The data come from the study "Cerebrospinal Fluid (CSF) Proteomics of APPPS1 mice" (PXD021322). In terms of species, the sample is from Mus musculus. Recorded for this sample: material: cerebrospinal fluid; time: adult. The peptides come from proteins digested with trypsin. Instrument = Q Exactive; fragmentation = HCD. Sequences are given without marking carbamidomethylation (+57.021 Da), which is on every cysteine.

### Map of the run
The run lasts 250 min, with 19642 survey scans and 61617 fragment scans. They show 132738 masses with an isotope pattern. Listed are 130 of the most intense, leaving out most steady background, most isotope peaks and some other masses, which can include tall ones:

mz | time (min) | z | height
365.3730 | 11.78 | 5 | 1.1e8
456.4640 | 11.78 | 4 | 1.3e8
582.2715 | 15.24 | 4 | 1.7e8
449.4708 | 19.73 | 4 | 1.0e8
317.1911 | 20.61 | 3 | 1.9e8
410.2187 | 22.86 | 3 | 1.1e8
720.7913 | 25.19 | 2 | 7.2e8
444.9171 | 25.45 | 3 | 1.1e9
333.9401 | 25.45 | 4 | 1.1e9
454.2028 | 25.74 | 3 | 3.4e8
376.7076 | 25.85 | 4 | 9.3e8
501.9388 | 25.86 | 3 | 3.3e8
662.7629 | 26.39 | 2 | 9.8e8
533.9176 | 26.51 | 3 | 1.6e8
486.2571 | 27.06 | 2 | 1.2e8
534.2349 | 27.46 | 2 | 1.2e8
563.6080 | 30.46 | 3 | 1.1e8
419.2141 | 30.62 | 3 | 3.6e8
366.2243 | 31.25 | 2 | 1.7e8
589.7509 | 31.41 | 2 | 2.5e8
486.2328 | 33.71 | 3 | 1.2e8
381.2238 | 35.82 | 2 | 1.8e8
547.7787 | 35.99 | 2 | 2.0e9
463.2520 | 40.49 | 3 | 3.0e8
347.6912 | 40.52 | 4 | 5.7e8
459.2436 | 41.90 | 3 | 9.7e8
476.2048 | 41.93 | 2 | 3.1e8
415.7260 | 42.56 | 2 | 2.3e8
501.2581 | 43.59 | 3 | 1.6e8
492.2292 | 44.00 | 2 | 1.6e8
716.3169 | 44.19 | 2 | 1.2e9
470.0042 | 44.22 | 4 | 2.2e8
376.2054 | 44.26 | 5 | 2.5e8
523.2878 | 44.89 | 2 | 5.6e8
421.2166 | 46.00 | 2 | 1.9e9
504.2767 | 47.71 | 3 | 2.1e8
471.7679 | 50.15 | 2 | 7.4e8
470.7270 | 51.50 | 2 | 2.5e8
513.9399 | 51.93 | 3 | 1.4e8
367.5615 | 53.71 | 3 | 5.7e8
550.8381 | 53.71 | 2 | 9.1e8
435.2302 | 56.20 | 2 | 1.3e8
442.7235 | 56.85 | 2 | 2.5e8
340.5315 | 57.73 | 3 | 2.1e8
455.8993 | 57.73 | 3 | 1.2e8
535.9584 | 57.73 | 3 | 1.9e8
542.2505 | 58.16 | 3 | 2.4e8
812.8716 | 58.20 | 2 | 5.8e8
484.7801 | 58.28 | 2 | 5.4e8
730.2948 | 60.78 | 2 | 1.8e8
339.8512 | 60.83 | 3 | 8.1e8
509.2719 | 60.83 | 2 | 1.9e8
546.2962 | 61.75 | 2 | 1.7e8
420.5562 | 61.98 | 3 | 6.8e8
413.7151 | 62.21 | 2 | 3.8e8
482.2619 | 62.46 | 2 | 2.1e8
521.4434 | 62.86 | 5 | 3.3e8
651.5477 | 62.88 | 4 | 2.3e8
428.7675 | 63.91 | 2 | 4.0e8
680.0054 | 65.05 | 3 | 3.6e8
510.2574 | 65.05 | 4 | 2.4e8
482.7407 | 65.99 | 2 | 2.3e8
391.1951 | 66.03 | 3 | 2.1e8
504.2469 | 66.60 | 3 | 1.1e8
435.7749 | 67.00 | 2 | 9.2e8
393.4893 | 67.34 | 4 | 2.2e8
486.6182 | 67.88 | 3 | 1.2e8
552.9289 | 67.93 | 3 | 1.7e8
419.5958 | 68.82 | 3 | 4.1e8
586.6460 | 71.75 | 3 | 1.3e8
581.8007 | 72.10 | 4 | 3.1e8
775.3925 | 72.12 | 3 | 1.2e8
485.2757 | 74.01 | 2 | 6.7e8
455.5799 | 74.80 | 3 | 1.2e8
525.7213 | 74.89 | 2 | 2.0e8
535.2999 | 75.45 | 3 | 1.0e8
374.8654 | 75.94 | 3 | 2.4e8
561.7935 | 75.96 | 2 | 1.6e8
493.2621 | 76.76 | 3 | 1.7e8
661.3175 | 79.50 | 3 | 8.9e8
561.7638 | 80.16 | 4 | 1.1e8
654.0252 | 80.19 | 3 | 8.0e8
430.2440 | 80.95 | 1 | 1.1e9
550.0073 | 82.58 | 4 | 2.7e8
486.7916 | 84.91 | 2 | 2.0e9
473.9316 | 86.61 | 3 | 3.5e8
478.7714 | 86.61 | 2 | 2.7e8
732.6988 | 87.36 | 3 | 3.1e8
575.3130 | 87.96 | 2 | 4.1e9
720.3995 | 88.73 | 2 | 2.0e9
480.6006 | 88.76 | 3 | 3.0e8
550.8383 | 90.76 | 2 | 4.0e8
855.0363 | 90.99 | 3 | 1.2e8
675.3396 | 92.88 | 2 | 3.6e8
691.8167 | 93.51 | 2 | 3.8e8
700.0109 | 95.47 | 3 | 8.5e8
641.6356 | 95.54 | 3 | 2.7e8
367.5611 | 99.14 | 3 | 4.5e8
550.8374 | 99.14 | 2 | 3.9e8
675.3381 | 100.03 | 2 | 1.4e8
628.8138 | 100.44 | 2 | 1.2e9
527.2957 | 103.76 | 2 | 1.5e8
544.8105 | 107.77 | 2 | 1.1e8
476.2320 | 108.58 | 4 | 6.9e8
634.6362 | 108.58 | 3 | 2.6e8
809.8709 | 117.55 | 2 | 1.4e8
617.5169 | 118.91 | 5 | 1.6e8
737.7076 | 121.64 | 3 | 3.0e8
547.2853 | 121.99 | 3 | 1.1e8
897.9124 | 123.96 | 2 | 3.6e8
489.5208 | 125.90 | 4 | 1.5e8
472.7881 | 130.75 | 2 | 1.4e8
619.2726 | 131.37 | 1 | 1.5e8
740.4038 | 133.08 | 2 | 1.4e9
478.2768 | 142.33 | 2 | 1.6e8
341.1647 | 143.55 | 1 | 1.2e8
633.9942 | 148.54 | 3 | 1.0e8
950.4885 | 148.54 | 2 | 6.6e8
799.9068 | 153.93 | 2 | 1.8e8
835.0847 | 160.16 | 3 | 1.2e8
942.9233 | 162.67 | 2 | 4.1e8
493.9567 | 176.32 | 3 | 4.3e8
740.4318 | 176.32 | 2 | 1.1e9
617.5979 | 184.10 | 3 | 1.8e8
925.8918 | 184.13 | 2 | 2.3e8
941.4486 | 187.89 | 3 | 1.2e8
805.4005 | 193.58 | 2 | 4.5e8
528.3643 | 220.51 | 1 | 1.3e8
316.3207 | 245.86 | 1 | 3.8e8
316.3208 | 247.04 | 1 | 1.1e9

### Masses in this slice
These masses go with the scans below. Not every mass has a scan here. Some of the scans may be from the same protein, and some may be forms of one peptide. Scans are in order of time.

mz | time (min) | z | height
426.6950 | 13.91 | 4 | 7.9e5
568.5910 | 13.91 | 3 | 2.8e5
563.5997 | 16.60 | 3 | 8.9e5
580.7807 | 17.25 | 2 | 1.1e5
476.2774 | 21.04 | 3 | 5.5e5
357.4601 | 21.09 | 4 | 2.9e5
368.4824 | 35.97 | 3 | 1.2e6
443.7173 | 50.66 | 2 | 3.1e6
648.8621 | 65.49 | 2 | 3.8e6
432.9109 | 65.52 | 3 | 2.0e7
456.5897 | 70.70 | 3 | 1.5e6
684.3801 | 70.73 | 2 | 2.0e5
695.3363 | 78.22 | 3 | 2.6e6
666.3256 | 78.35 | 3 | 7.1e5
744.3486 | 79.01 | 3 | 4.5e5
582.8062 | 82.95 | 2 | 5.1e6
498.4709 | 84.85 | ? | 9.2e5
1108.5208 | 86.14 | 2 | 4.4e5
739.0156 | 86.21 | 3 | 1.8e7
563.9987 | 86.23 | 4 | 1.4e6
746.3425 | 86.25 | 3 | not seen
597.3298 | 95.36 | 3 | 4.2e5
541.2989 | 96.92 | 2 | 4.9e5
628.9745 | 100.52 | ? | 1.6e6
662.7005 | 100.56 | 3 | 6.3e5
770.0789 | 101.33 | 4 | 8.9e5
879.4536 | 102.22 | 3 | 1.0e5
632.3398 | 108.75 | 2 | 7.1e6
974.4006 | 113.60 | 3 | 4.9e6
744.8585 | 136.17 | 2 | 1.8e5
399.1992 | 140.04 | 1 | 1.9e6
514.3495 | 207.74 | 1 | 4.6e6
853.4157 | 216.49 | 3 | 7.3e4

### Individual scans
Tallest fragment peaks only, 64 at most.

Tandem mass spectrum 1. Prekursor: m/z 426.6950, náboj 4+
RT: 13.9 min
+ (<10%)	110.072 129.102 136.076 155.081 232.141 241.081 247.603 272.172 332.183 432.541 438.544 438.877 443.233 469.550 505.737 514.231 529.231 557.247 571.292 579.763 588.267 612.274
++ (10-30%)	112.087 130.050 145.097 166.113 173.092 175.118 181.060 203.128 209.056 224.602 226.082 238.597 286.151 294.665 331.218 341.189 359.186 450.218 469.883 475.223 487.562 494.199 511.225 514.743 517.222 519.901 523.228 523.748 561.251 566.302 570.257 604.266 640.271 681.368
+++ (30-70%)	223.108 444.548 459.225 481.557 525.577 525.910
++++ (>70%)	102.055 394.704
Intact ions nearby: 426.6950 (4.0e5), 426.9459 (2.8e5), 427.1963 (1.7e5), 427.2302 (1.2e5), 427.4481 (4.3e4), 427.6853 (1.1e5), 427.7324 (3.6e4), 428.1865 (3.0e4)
Peak labels: a(1) 102.06, immonium R-17 112.09, y(2)^2 166.11, y(1) 175.12, b(2)-18 226.08, y(4)-17^2 286.15, y(4)^2 294.67, y(2) 331.22, y(5)^2 359.19, y(6)^2 394.70, y(3)-17 443.23, y(10)^3 444.55, y(7)-18^2 450.22, y(7)^2 459.23, y(11)^3 487.56, b(8)^2 494.20, b(4)-18 511.23, y(8)-18^2 514.74, y(8)^2 523.75, y(12)^3 525.58, y(12)^3 13C 525.91, b(4) 529.23, y(4)-17 571.29, y(9)^2 588.27, b(5)-18 640.27
Possible sequences: {"ENEREEEAEQERR": "99%"}

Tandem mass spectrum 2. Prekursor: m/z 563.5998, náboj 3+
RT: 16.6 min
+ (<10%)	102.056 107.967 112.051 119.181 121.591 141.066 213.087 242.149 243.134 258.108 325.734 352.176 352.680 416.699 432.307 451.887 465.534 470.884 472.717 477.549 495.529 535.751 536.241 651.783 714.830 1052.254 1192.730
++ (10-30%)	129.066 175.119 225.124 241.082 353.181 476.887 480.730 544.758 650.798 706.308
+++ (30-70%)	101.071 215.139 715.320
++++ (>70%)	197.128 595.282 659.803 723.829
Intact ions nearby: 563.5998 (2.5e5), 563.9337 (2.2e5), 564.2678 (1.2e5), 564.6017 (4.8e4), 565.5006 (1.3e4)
Peak labels: immonium Q 101.07, a(1) 102.06, y(1) 175.12, a(2) 215.14, b(2)-18 225.12, int. LQ 242.15, b(2) 243.13, int. QE 258.11, y(5)^2 352.18, b(3)-18 353.18, y(6)^2 416.70, y(7)^2 480.73, y(8)-18^2 535.75, y(8)-17^2 536.24, y(8)^2 544.76, y(9)^2 595.28, y(10)-18^2 650.80, y(10)^2 659.80, y(11)-18^2 714.83, y(11)-17^2 715.32, y(11)^2 723.83
Possible sequences: {"ELQETQQERENER": "99%"}

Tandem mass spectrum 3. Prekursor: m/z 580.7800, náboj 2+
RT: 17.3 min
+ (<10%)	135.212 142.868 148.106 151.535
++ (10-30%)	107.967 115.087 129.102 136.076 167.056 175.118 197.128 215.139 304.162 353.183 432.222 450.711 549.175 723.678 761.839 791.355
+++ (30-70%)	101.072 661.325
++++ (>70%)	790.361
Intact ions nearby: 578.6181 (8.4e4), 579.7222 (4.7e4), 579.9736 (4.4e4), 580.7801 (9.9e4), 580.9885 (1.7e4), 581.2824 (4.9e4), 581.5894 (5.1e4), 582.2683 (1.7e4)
Peak labels: immonium Q 101.07, y(1) 175.12, a(2) 215.14, y(2) 304.16, b(3)-18 353.18, y(3) 432.22, y(7)-18^2 450.71, y(5) 661.33, y(6) 790.36
Possible sequences: {"ELQETQQER": "99%"}

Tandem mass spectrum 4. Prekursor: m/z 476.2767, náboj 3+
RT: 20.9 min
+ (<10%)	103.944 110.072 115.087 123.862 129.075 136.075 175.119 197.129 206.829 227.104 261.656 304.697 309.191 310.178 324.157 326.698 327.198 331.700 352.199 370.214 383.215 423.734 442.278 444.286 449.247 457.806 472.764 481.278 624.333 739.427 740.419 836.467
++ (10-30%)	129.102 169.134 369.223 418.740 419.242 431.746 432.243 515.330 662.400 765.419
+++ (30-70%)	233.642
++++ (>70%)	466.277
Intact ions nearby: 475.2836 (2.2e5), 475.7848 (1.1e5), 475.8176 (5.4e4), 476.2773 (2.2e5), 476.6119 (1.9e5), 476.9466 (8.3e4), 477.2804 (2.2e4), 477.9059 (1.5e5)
Peak labels: b(2)^2 129.10, int. PV-28 169.13, y(1) 175.12, int. PV 197.13, int. PE 227.10, y(4)^2 233.64, b(5)-17^2 261.66, b(6)-17^2 310.18, int. PPE 324.16, y(6)^2 331.70, y(3)-17 352.20, y(3) 369.22, b(7)^2 383.22, b(8)^2 431.75, b(4) 442.28, y(4)-17 449.25, y(4) 466.28, b(9)-17^2 472.76, b(9)^2 481.28, y(6) 662.40, b(7) 765.42
Possible sequences: {"KKNAPPEPVPPPR": "99%"}

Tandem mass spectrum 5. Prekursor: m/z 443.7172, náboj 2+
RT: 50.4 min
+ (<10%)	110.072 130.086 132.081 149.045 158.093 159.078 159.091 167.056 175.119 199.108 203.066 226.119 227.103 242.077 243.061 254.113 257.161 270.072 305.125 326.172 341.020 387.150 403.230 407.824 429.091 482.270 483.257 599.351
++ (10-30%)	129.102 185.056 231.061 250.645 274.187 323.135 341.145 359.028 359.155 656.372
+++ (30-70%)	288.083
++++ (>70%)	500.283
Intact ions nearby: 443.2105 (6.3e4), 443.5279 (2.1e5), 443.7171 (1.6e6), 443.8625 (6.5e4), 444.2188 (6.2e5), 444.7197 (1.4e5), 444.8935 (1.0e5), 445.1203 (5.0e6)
Peak labels: y(1)-17 158.09, y(1) 175.12, int. PE-28 199.11, a(2) 203.07, int. PE 227.10, b(2) 231.06, y(4)^2 250.65, y(2)-17 257.16, b(3)-18 270.07, y(2) 274.19, b(3) 288.08, int. VPE 326.17, a(4) 359.16, b(4) 387.15, y(3) 403.23, y(4)-18 482.27, y(4)-17 483.26, y(4) 500.28, y(5) 599.35, y(6) 656.37
Possible sequences: {"DDGVPEVR": "99%"}

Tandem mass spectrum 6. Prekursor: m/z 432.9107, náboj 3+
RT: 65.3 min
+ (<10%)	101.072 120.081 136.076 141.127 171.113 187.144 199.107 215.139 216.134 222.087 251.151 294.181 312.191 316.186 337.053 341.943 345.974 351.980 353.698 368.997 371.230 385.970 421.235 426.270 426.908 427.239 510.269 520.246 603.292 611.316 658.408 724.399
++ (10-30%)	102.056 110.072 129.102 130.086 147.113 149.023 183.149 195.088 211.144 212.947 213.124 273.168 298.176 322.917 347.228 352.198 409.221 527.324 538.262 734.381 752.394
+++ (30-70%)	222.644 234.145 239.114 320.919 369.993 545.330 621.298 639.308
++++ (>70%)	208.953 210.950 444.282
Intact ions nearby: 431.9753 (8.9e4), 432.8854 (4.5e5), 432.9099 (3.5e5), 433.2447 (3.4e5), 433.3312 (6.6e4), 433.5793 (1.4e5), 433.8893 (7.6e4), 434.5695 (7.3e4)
Peak labels: immonium E 102.06, immonium H 110.07, y(1)-18 129.10, y(1)-17 130.09, y(1) 147.11, int. LG 171.11, int. PL-28 183.15, int. TL-28 187.14, int. TP 199.11, int. PL 211.14, int. TL 215.14, y(2)-18 216.13, y(4)^2 222.64, y(2) 234.15, b(2) 239.11, int. HL 251.15, y(5)^2 273.17, int. LTP-18 294.18, int. PLS 298.18, int. LTP 312.19, int. TLT 316.19, y(3) 347.23, b(3) 352.20, y(7)-18^2 371.23, b(4) 409.22, y(4)-18 426.27, precursor-18^3 426.91, precursor-17^3 427.24, y(4) 444.28, a(5) 510.27, b(5)-18 520.25, y(5)-18 527.32, b(5) 538.26, y(5) 545.33, a(6) 611.32, b(6)-18 621.30, b(6) 639.31, y(6) 658.41, a(7) 724.40, b(7)-18 734.38, b(7) 752.39
Possible sequences: {"THLGETLTPLSK": "99%"}

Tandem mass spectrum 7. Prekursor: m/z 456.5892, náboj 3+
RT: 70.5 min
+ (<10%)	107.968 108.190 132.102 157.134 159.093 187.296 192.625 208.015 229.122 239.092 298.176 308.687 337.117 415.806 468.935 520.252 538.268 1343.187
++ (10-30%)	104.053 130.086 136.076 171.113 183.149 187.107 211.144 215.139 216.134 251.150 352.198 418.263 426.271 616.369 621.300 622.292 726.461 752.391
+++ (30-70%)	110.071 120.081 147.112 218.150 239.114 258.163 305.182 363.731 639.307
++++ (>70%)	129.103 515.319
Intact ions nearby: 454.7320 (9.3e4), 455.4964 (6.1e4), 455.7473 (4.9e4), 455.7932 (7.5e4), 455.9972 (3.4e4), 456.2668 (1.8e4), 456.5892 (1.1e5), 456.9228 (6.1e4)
Compared with scan 6, the neutral mass is about 71.04 Da heavier. Recurring here: scan 6's b(2), b(3), b(6) and b(7). Moved by the same mass, divided by the ion's charge: that scan's y(1) to 218.15 (y(2) here), y(2) to 305.18 (y(3) here), y(3) to 418.26 (y(4) here), y(4) to 515.32 (y(5) here), y(4)^2 to 258.16 (y(5)^2 here).
Peak labels: immonium H 110.07, int. LG 171.11, int. PL-28 183.15, int. PL 211.14, int. TL 215.14, int. SK 216.13, y(2) 218.15, b(2) 239.11, int. HL 251.15, y(5)^2 258.16, int. PLS 298.18, y(3) 305.18, y(6)^2 308.69, b(3) 352.20, y(4) 418.26, int. PLSK 426.27, y(5) 515.32, b(5)-18 520.25, y(6) 616.37, b(6)-18 621.30, b(6) 639.31, b(7) 752.39
Possible sequences: {"THLGETLTPLSKA": "99%"}

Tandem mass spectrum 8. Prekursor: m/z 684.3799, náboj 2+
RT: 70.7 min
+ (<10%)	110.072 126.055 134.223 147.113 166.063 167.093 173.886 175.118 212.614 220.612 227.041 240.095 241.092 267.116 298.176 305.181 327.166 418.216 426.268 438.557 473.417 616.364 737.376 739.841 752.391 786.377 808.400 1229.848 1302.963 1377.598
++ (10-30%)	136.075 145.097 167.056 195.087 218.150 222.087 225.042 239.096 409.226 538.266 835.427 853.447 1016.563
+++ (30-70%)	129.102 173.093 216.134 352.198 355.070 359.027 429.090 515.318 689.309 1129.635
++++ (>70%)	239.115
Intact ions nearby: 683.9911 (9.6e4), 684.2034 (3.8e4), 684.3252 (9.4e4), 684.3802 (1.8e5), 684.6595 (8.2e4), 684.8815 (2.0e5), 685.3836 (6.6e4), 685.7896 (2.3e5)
Same neutral mass as scan 7, at another charge and at about the same time. Shared peaks include that scan's b(2), b(3), b(7), y(2), y(3), y(5) and y(6).
Peak labels: immonium H 110.07, y(2) 218.15, b(2) 239.12, int. PLS 298.18, y(3) 305.18, b(3) 352.20, b(4) 409.23, b(8)-18^2 418.22, int. PLSK 426.27, y(5) 515.32, b(5) 538.27, y(6) 616.36, b(7) 752.39, b(8)-18 835.43, b(8) 853.45, y(10) 1016.56, y(11) 1129.64
Possible sequences: {"THLGETLTPLSKA": "99%"}

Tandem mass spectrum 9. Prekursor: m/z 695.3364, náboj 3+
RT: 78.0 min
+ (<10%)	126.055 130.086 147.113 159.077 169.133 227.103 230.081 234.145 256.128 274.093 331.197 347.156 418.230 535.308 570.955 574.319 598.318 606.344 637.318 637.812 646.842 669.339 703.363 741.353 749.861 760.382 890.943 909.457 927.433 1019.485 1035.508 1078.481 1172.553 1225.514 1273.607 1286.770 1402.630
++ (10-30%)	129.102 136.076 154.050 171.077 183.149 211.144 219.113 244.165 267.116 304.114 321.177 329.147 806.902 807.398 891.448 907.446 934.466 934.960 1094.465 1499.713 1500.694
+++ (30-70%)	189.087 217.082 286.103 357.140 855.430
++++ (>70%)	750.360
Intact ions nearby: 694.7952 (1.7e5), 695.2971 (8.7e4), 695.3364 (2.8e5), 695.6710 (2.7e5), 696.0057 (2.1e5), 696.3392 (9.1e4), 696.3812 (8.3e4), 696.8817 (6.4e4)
Peak labels: y(1)-18 129.10, y(1)-17 130.09, y(1) 147.11, int. SA 159.08, int. PL-28 183.15, a(2) 189.09, int. PL 211.14, b(2) 217.08, int. PE 227.10, y(2) 244.17, int. SAP 256.13, b(3)-18 286.10, b(3) 304.11, y(3) 331.20, b(4)-18 357.14, y(4) 418.23, y(6) 574.32, y(12)^2 637.32, y(7) 703.36, y(14)-18^2 741.35, y(14)^2 750.36, y(8) 760.38, y(15)^2 806.90, y(15)^2 13C 807.40, y(16)^2 855.43, y(17)^2 890.94, y(9) 907.45, y(18)^2 934.47, y(18)^2 13C 934.96, y(10) 1035.51, y(12) 1273.61, y(14) 1499.71
Possible sequences: {"SESAPLPETHQFGEGVSSPK": "99%"}

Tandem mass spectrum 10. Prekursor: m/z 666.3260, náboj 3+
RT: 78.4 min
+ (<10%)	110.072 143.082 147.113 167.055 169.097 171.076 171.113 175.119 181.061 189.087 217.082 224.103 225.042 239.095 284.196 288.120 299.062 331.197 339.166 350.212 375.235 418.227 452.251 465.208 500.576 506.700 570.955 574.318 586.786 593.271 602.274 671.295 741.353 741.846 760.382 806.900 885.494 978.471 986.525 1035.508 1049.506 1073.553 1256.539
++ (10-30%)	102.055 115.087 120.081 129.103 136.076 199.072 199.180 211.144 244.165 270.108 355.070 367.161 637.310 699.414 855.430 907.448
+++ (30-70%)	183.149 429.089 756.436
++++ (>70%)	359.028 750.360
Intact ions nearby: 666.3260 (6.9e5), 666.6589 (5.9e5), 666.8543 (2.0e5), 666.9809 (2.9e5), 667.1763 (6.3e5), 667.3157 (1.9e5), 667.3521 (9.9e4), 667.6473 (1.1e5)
Relative to scan 9, this peptide measures about 87.03 Da lighter. Recurring here: scan 9's y(6), y(8), y(9), y(10), y(12)^2, y(14)^2, y(15)^2 and y(16)^2. Moved by the same mass: that scan's b(3) to 217.08 (b(2) here).
Peak labels: a(1) 102.06, immonium H 110.07, immonium F 120.08, y(1)-18 129.10, y(1) 147.11, int. AP 169.10, int. PL-28 183.15, a(2) 189.09, b(2)-18 199.07, int. PL 211.14, b(2) 217.08, y(2) 244.17, b(3)-18 270.11, b(3) 288.12, y(3) 331.20, b(4)-18 367.16, y(4) 418.23, int. PETH 465.21, y(6) 574.32, y(11)^2 586.79, int. PETHQ 593.27, y(12)^2 637.31, y(14)-18^2 741.35, y(14)-17^2 741.85, y(14)^2 750.36, y(8) 760.38, y(15)^2 806.90, y(16)^2 855.43, y(9) 907.45, y(10) 1035.51
Possible sequences: {"ESAPLPETHQFGEGVSSPK": "99%"}

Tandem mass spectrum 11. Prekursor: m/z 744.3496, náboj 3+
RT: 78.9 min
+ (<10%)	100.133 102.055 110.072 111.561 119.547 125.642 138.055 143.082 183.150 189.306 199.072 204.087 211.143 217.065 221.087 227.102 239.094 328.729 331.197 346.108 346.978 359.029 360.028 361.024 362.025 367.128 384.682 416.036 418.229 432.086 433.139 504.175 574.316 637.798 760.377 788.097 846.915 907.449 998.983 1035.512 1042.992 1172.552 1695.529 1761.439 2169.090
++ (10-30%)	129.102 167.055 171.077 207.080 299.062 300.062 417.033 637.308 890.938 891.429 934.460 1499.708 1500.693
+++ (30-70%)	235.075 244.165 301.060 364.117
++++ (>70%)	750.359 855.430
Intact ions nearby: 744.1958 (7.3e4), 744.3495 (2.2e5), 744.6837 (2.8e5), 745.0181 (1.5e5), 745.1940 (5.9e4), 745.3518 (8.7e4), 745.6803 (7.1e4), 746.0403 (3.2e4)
Compared with scan 9, the neutral mass is about 147.04 Da heavier. Shared peaks include scan 9's y(9), y(10), y(12)^2, y(14), y(14)^2, y(16)^2, y(17)^2 and y(18)^2. Moved by the same mass: that scan's b(2) to 364.12 (b(3) here).
Peak labels: immonium E 102.06, immonium H 110.07, y(1)-18 129.10, b(2)-64 171.08, int. PL-28 183.15, a(2) 207.08, int. PL 211.14, b(2)-18 217.07, int. PE 227.10, b(2) 235.08, y(2) 244.17, y(3) 331.20, b(3)-18 346.11, b(3) 364.12, y(4) 418.23, b(4)-18 433.14, b(5)-18 504.18, y(6) 574.32, y(12)^2 637.31, y(14)^2 750.36, y(8) 760.38, y(16)-17^2 846.92, y(16)^2 855.43, y(17)^2 890.94, y(9) 907.45, y(18)^2 934.46, y(19)^2 998.98, y(10) 1035.51, y(11) 1172.55, y(14) 1499.71
Possible sequences: {"M[+15.9949]SESAPLPETHQFGEGVSSPK": "99%"}

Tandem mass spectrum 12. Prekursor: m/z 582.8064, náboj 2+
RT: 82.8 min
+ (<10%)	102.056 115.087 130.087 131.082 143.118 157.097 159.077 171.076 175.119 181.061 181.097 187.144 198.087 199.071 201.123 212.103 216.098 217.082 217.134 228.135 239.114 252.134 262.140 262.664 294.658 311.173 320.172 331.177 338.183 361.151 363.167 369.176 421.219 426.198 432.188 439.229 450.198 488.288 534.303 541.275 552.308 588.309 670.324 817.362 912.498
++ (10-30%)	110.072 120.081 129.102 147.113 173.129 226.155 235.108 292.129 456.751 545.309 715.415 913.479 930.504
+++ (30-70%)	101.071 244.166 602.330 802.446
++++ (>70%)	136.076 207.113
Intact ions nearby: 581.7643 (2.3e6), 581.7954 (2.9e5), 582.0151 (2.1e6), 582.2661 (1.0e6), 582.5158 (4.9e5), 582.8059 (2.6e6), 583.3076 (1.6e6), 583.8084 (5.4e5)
Peak labels: immonium Q 101.07, immonium F 120.08, y(1)-18 129.10, y(1)-17 130.09, immonium Y 136.08, y(1) 147.11, int. SL-28 173.13, int. QS-18 198.09, int. SL 201.12, a(2) 207.11, int. GGP 212.10, int. QS 216.10, y(2)-18 226.16, int. LGG 228.14, b(2) 235.11, y(2) 244.17, int. YQ 292.13, b(3) 363.17, b(4)-18 432.19, b(4) 450.20, y(9)-18^2 456.75, y(4) 488.29, y(5) 545.31, y(6) 602.33, y(7) 715.42, y(8) 802.45, y(9)-18 912.50, y(9)-17 913.48, y(9) 930.50
Possible sequences: {"AYQSLGGPFPK": "99%"}

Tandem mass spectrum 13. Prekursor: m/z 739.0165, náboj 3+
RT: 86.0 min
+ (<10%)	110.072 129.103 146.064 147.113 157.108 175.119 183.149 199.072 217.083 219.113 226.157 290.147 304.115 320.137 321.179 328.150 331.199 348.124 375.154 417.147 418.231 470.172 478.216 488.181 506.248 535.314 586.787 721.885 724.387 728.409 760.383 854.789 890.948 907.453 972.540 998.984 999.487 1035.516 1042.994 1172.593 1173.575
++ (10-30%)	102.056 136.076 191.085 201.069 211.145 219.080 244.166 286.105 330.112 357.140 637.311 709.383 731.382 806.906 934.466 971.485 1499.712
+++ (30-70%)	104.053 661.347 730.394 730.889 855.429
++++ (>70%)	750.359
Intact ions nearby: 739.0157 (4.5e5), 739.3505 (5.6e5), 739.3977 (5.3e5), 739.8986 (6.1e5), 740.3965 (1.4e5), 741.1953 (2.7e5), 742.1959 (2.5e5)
Against scan 11, the neutral mass is about 16.00 Da lighter. The peaks in common include scan 11's y(10), y(12)^2, y(14), y(14)^2, y(16)^2, y(17)^2, y(18)^2 and y(19)^2. Moved by the same mass: that scan's b(2) to 219.08, b(3) to 348.12.
Peak labels: immonium E 102.06, immonium M 104.05, immonium H 110.07, y(1)-18 129.10, y(1) 147.11, int. PL-28 183.15, a(2) 191.09, int. SE-18 199.07, b(2)-18 201.07, int. PL 211.15, int. SE 217.08, b(2) 219.08, y(2)-18 226.16, y(2) 244.17, int. SES-18 286.11, int. SES 304.12, int. PET 328.15, b(3)-18 330.11, y(3) 331.20, b(3) 348.12, int. SESA 375.15, b(4)-18 417.15, y(4) 418.23, b(5)-18 488.18, y(11)^2 586.79, y(12)^2 637.31, y(14)^2 750.36, y(8) 760.38, y(15)^2 806.91, y(16)^2 855.43, y(17)^2 890.95, y(9) 907.45, y(18)^2 934.47, y(19)^2 998.98, y(19)^2 13C 999.49, y(10) 1035.52, y(14) 1499.71
Possible sequences: {"MSESAPLPETHQFGEGVSSPK": "99%"}

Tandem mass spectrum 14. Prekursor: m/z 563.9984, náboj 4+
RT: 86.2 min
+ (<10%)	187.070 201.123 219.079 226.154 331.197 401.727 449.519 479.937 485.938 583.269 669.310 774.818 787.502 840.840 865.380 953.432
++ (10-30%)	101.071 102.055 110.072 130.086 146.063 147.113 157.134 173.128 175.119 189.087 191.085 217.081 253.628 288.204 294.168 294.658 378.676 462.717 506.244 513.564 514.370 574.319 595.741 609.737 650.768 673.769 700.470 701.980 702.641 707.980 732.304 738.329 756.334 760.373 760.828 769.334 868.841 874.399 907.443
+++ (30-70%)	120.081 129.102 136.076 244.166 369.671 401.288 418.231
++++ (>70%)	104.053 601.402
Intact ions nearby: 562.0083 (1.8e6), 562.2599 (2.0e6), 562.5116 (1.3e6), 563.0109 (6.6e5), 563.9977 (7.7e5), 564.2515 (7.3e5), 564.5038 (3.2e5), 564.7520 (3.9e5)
Relative to scan 13, the neutral mass is about 37.94 Da heavier. Recurring here: scan 13's b(2), y(1), y(2), y(3), y(4), y(8) and y(9). Shifted by that mass, divided by the ion's charge: scan 13's y(14)^2 to 769.33, y(16)^2 to 874.40, y(18)^2 to 953.43.
Peak labels: immonium Q 101.07, immonium E 102.06, immonium M 104.05, immonium H 110.07, immonium F 120.08, y(1)-18 129.10, y(1)-17 130.09, y(1) 147.11, int. GE 187.07, int. SE-28 189.09, a(2) 191.09, int. SE 217.08, b(2) 219.08, y(2)-18 226.15, y(2) 244.17, y(3) 331.20, y(4) 418.23, y(6) 574.32, y(16)^3 583.27, b(11)^2 609.74, b(12)^2 673.77, y(20)^3 707.98, y(8) 760.37, y(14)-17^2 760.83, y(14)^2 769.33, y(16)-18^2 865.38, b(16)^2 868.84, y(16)^2 874.40, y(9) 907.44, y(18)^2 953.43
Possible sequences: {"MSESAPLPETHQFGEGVSSPK with a calcium ion in place of two protons (+37.947 Da); the site is not settled": "90%"}

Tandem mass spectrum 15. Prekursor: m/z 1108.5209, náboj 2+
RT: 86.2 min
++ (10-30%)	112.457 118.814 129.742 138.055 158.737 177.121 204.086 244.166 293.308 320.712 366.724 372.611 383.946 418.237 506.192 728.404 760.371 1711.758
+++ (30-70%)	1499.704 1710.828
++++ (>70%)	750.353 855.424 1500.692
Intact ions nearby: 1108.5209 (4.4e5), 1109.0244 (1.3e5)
Peak labels: y(2) 244.17, y(4) 418.24, b(5) 506.19, y(14)^2 750.35, y(8) 760.37, y(16)^2 855.42, y(14) 1499.70
Possible sequences: {"MSESAPLPETHQFGEGVSSPK picked at isotope +1": "90%"}

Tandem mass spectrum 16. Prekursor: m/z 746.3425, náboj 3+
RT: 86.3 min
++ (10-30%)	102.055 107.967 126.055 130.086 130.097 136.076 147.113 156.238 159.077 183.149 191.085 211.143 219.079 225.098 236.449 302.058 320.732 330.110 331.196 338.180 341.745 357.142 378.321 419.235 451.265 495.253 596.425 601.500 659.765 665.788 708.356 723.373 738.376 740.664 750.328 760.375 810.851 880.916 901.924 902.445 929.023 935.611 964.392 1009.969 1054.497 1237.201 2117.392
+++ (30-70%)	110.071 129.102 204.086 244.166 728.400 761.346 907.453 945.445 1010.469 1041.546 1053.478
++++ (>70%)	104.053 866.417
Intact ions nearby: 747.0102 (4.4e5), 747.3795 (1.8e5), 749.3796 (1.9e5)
Against scan 13, the neutral mass is about 21.98 Da heavier. The peaks in common include scan 13's b(2), y(1), y(2), y(3), y(8) and y(9). Shifted by that mass, divided by the ion's charge: that scan's y(14)^2 to 761.35, y(16)^2 to 866.42, y(17)^2 to 901.92, y(18)^2 to 945.45, y(19)^2 to 1009.97.
Peak labels: immonium E 102.06, immonium M 104.05, immonium H 110.07, y(1)-18 129.10, y(1)-17 130.09, y(1) 147.11, int. SA 159.08, int. PL-28 183.15, a(2) 191.09, int. PL 211.14, b(2) 219.08, y(2) 244.17, b(3)-18 330.11, y(3) 331.20, b(12)^2 665.79, precursor-17^3 740.66, y(8) 760.38, y(14)^2 761.35, y(16)^2 866.42, y(17)^2 901.92, y(9) 907.45, y(18)^2 945.45, b(9) 964.39, y(19)^2 1009.97, y(20)^2 1053.48
Possible sequences: {"MSESAPLPETHQFGEGVSSPK, carrying a sodium ion in place of a proton (+21.982 Da) at an undetermined site": "90%"}

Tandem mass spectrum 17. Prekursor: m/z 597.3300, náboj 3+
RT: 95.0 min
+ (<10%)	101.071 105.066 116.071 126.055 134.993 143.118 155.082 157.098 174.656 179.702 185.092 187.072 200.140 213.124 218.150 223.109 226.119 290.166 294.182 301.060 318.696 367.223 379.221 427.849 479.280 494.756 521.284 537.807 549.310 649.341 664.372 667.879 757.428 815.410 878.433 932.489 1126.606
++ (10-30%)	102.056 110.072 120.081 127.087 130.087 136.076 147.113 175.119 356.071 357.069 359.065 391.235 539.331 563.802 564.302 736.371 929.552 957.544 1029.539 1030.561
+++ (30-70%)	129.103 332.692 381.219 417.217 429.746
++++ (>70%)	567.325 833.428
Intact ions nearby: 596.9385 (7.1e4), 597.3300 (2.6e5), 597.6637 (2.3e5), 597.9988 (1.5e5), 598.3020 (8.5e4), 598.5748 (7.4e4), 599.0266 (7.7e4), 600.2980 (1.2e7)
Peak labels: immonium Q 101.07, a(1) 102.06, immonium F 120.08, int. PS-28 157.10, y(1) 175.12, int. PS 185.09, int. PPV 294.18, b(6)^2 332.69, b(7)^2 381.22, int. PPPV 391.24, y(7)^2 417.22, b(8)^2 429.75, b(9)^2 479.28, y(4) 521.28, a(5) 539.33, b(5)-18 549.31, y(10)^2 563.80, y(10)^2 13C 564.30, b(5) 567.33, y(5) 649.34, b(6) 664.37, y(6) 736.37, y(7)-18 815.41, y(7) 833.43, a(9) 929.55, y(8) 932.49, b(9) 957.54, y(9) 1029.54, y(10) 1126.61
Possible sequences: {"ERAPLPPPVPSQFQAR": "99%"}

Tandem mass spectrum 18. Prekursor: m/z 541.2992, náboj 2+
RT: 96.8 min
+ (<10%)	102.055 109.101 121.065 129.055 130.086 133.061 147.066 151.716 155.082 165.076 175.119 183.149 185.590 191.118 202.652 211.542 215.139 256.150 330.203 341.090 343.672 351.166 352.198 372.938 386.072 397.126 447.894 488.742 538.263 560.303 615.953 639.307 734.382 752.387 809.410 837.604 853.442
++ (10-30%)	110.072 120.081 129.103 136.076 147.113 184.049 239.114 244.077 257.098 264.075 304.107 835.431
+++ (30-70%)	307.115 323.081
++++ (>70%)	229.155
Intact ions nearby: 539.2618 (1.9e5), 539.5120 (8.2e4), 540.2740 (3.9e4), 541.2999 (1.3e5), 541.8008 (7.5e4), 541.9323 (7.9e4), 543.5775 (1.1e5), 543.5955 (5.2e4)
Against scan 6, the neutral mass is about 215.13 Da lighter. Shared peaks include that scan's b(2), b(3), b(5), b(6) and b(7). Moved by the same mass: that scan's y(4) to 229.16 (y(2) here), y(5) to 330.20 (y(3) here).
Peak labels: immonium E 102.06, immonium H 110.07, y(2) 229.16, b(2) 239.11, y(3) 330.20, b(3) 352.20, b(5) 538.26, b(6) 639.31, b(7)-18 734.38, b(7) 752.39, b(8)-18 835.43, b(8) 853.44
Possible sequences: {"THLGETLTPL": "99%"}

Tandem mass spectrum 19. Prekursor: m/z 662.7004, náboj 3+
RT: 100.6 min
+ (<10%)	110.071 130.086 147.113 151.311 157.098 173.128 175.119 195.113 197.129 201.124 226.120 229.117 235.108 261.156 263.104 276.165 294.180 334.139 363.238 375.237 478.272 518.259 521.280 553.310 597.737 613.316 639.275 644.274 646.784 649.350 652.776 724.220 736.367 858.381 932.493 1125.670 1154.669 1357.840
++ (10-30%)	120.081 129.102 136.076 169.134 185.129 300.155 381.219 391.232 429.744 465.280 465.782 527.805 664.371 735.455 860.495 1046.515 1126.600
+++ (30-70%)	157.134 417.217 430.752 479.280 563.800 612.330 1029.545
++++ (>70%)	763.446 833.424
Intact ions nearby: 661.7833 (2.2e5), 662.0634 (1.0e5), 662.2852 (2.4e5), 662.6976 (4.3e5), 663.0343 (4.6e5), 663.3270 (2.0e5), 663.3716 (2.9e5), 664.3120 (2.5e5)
Relative to scan 17, this peptide measures about 196.11 Da heavier. Shared peaks include scan 17's y(5), y(6), y(7), y(7)^2, y(8), y(9), y(10) and y(10)^2. Shifted by that mass, divided by the ion's charge: that scan's b(5) to 763.45 (b(7) here), b(6) to 860.50 (b(8) here), b(6)^2 to 430.75 (b(8)^2 here), b(7)^2 to 479.28 (b(9)^2 here), b(8)^2 to 527.81 (b(10)^2 here).
Peak labels: immonium F 120.08, a(2) 169.13, y(1) 175.12, int. PP 195.11, b(2) 197.13, int. PPV 294.18, int. PPPV 391.23, y(7)^2 417.22, b(8)^2 430.75, b(9)^2 479.28, y(4) 521.28, b(10)^2 527.81, b(5) 553.31, y(10)^2 563.80, y(11)^2 612.33, y(5) 649.35, a(7) 735.46, y(6) 736.37, b(7) 763.45, y(7) 833.42, b(8) 860.50, y(8) 932.49, y(9) 1029.55, y(10) 1126.60
Possible sequences: {"VPERAPLPPPVPSQFQAR": "99%"}

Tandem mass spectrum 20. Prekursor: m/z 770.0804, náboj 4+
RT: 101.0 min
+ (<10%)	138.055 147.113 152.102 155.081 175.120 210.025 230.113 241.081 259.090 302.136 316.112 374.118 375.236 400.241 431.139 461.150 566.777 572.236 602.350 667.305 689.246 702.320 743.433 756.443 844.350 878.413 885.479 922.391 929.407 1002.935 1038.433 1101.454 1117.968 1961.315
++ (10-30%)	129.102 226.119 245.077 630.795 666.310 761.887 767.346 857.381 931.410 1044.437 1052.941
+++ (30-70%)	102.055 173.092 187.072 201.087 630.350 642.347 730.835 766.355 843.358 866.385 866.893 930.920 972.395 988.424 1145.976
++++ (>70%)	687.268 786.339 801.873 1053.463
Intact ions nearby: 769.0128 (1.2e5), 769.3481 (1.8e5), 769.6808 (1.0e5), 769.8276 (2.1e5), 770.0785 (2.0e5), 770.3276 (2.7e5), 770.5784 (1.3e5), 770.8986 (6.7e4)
Peak labels: immonium E 102.06, int. EA-28 173.09, y(1) 175.12, int. GE 187.07, int. EA 201.09, int. EE-18 241.08, int. ED 245.08, int. EE 259.09, int. GEE 316.11, int. EED 374.12, int. GEED 431.14, b(6) 572.24, y(11)^2 630.80, y(12)^2 666.31, b(7) 687.27, y(13)^2 730.84, y(14)^2 766.36, b(8) 786.34, y(15)^2 801.87, b(9) 843.36, y(16)-18^2 857.38, y(16)^2 866.39, y(16)^2 13C 866.89, y(17)-17^2 922.39, y(17)^2 930.92, b(10) 972.40, y(18)^2 988.42, y(19)-17^2 1044.44, y(19)^2 1052.94, b(11) 1101.45, y(21)^2 1145.98
Possible sequences: {"RGGGEDDVGEEDEEAAEAEAEAEEAERAR picked at isotope +1": "99%"}

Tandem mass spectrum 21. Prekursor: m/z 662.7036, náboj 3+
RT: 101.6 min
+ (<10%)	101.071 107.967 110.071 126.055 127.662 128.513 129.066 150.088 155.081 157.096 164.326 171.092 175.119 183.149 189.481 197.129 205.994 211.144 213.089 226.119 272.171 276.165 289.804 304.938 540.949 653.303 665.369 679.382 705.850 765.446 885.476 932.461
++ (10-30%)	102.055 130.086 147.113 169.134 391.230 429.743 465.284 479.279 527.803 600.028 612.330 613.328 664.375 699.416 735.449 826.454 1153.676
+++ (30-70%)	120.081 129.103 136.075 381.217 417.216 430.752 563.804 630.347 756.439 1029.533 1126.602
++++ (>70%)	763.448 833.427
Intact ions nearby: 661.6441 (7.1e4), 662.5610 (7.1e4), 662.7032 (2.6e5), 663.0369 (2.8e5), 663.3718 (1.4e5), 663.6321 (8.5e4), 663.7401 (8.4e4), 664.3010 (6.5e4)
Same precursor as scan 19. Recurring here: scan 19's b(9)^2, b(10)^2, y(1), y(7), y(7)^2, y(10), y(10)^2 and y(11)^2.
Peak labels: immonium Q 101.07, immonium E 102.06, immonium F 120.08, a(2) 169.13, y(1) 175.12, int. PL-28 183.15, b(2) 197.13, int. PL 211.14, y(7)^2 417.22, b(8)^2 430.75, b(9)^2 479.28, b(10)^2 527.80, y(10)^2 563.80, y(11)^2 612.33, int. PERAPL 664.38, a(7) 735.45, b(7) 763.45, y(7) 833.43, y(10) 1126.60, b(11) 1153.68
Possible sequences: {"VPERAPLPPPVPSQFQAR": "90%"}

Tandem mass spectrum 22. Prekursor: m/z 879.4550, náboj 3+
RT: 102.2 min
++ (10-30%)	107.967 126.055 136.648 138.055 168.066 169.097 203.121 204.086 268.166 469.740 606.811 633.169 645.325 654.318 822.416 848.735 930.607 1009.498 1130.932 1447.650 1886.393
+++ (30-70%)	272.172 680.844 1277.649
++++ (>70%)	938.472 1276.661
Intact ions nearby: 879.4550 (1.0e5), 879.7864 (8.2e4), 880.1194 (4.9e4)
Peak labels: int. PA 169.10, int. PAV 268.17, y(8)^2 469.74, b(12)^2 645.33, b(6) 654.32, b(13)^2 680.84, b(8) 822.42, y(8) 938.47, y(9) 1009.50, y(12) 1276.66
Possible sequences: {"SQTHSLPAPEIQAPAVAPPRPQTQD": "90%"}

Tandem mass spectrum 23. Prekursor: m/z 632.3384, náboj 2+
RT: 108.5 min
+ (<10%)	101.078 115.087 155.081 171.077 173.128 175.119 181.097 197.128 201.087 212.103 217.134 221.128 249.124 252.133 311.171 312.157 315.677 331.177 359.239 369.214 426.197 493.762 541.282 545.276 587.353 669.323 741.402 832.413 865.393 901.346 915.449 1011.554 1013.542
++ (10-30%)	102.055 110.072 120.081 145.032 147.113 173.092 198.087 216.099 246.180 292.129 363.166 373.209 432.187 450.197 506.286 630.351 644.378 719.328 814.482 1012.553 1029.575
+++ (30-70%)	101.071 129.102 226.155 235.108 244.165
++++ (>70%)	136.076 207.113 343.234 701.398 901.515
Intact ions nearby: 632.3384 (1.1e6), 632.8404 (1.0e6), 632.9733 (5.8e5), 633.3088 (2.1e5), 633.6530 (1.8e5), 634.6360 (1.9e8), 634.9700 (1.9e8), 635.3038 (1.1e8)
Relative to scan 12, this peptide measures about 99.06 Da heavier. The peaks in common include that scan's b(2), b(3) and b(4). Shifted by that mass: that scan's y(1) to 246.18 (y(2) here), y(2) to 343.23 (y(3) here), y(4) to 587.35 (y(5) here), y(5) to 644.38 (y(6) here), y(6) to 701.40 (y(7) here).
Peak labels: immonium Q 101.07, immonium F 120.08, immonium Y 136.08, int. GP 155.08, int. QS-18 198.09, a(2) 207.11, int. GGP 212.10, int. QS 216.10, int. PK 226.16, b(2) 235.11, y(2) 246.18, int. YQ 292.13, y(3) 343.23, b(3) 363.17, b(4)-18 432.19, b(4) 450.20, y(10)-18^2 506.29, b(5)-18 545.28, y(5) 587.35, y(6) 644.38, y(7) 701.40, y(8) 814.48, y(9) 901.52, y(10)-18 1011.55, y(10)-17 1012.55, y(10) 1029.58
Possible sequences: {"AYQSLGGPFPKV": "99%"}

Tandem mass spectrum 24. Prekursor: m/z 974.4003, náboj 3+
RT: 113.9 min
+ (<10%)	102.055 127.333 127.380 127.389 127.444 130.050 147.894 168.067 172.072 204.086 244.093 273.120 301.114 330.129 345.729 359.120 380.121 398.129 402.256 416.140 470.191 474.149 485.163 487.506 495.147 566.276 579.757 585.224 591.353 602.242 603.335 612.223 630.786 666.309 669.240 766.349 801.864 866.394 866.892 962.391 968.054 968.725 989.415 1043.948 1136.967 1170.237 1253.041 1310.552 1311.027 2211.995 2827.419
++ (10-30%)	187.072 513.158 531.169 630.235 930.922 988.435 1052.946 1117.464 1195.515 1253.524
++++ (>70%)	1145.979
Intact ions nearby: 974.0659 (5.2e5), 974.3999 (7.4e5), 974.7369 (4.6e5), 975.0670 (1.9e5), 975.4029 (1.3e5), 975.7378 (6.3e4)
Peak labels: immonium E 102.06, b(3) 172.07, int. GE 187.07, int. GGE 244.09, a(4) 273.12, b(4) 301.11, int. DDV 330.13, int. GGED 359.12, b(5)-18 398.13, y(3) 402.26, b(5) 416.14, b(6)-18 513.16, b(6) 531.17, y(10)^2 566.28, a(7) 602.24, b(7)-18 612.22, b(7) 630.24, y(11)^2 630.79, y(12)^2 666.31, b(8)-18 669.24, y(14)^2 766.35, y(15)^2 801.86, y(16)^2 866.39, y(16)^2 13C 866.89, y(17)^2 930.92, precursor-18^3 968.05, y(18)^2 988.44, y(19)-18^2 1043.95, y(19)^2 1052.95, y(20)^2 1117.46, y(21)-18^2 1136.97, y(21)^2 1145.98, y(22)^2 1195.52, y(23)^2 1253.04, y(24)^2 1310.55
Possible sequences: {"GGGEDDVGEEDEEAAEAEAEAEEAERAR picked at isotope +1": "99%"}

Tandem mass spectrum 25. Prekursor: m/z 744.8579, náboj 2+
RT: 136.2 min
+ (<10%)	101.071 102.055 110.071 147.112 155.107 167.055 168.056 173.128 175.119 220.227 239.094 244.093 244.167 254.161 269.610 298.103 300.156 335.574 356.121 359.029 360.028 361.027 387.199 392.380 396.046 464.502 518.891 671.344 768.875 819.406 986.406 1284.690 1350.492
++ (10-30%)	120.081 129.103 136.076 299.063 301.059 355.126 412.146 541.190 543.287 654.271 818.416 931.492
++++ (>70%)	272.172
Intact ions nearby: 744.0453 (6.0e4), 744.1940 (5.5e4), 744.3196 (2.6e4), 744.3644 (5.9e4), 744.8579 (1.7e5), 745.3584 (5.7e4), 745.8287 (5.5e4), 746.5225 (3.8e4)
Peak labels: a(1) 101.07, immonium E 102.06, immonium F 120.08, y(1) 175.12, b(2) 244.09, y(2)-18 254.16, y(2) 272.17, int. GEL 300.16, b(3)-17 355.13, y(3) 387.20, b(4)-17 412.15, b(5)-17 541.19, y(5) 543.29, b(6)-17 654.27, y(6) 671.34, y(7) 818.42, y(8) 931.49
Possible sequences: {"QDQGELFQGVDPR": "99%"}

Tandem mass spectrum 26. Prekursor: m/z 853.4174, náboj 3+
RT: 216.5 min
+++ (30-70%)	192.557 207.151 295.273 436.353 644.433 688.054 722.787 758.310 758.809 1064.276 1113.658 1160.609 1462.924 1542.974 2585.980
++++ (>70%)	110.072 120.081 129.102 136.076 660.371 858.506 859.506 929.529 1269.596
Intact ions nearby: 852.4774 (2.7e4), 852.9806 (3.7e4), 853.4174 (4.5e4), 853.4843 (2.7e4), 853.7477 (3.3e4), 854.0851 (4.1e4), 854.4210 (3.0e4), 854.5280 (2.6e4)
Peak labels: b(12)^2 722.79, b(13)^2 758.31, b(13)^2 13C 758.81, y(7) 858.51, y(7) 13C 859.51, y(8) 929.53, y(10) 1113.66
Possible sequences: {"DPEEDDRSEELEALASLLQELR picked at isotope +1": "60%", "another sequence or form": "40%"}

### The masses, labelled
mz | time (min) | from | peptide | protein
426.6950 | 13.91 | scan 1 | ENEREEEAEQERR | Vgf
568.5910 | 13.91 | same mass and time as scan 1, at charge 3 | ENEREEEAEQERR | Vgf
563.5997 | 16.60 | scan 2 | ELQETQQERENER | Vgf
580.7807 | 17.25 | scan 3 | ELQETQQER | Vgf
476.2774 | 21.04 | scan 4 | KKNAPPEPVPPPR | Vgf
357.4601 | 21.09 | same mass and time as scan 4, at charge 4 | KKNAPPEPVPPPR | Vgf
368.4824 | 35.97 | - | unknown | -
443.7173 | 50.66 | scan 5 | DDGVPEVR | Vgf
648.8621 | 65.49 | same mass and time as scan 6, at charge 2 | THLGETLTPLSK | Vgf
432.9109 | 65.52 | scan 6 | THLGETLTPLSK | Vgf
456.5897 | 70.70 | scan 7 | THLGETLTPLSKA | Vgf
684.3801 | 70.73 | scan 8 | THLGETLTPLSKA | Vgf
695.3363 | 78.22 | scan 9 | SESAPLPETHQFGEGVSSPK | Vgf
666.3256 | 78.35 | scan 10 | ESAPLPETHQFGEGVSSPK | Vgf
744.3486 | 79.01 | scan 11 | M[+15.9949]SESAPLPETHQFGEGVSSPK | Vgf
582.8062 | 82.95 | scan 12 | AYQSLGGPFPK | Vgf
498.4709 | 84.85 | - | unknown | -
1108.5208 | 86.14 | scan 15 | MSESAPLPETHQFGEGVSSPK picked at isotope +1 | Vgf
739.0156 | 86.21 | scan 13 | MSESAPLPETHQFGEGVSSPK | Vgf
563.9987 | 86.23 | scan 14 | MSESAPLPETHQFGEGVSSPK plus a calcium ion in place of two protons (+37.947 Da), site not determined | Vgf
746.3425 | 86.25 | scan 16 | MSESAPLPETHQFGEGVSSPK with a sodium ion in place of a proton (+21.982 Da) (unlocalised) | Vgf
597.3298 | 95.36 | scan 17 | ERAPLPPPVPSQFQAR | Vgf
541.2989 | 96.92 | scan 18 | THLGETLTPL | Vgf
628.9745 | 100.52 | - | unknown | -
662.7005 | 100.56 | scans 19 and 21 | VPERAPLPPPVPSQFQAR | Vgf
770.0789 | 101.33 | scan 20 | RGGGEDDVGEEDEEAAEAEAEAEEAERAR picked at isotope +1 | Vgf
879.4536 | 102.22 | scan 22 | SQTHSLPAPEIQAPAVAPPRPQTQD | Vgf
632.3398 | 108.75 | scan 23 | AYQSLGGPFPKV | Vgf
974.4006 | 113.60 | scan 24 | GGGEDDVGEEDEEAAEAEAEAEEAERAR picked at isotope +1 | Vgf
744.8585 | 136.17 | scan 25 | QDQGELFQGVDPR | Vgf
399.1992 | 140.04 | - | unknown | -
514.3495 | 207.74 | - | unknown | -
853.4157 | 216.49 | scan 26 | DPEEDDRSEELEALASLLQELR picked at isotope +1 (uncertain) | Vgf, if the peptide is right

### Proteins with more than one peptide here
- Scans 1, 2, 3, 4, 5, 6, 7, 8, 9, 10, 11, 12, 13, 14, 15, 16, 17, 18, 19, 20, 21, 22, 23, 24 and 25: 19 peptides of Neurosecretory protein VGF (Vgf, Q0VGU4). These scans cover residues 54-61, 69-81, 123-147, 220-282, 353-402 and 487-499 of its 617 residues. Scan 26 may belong here too.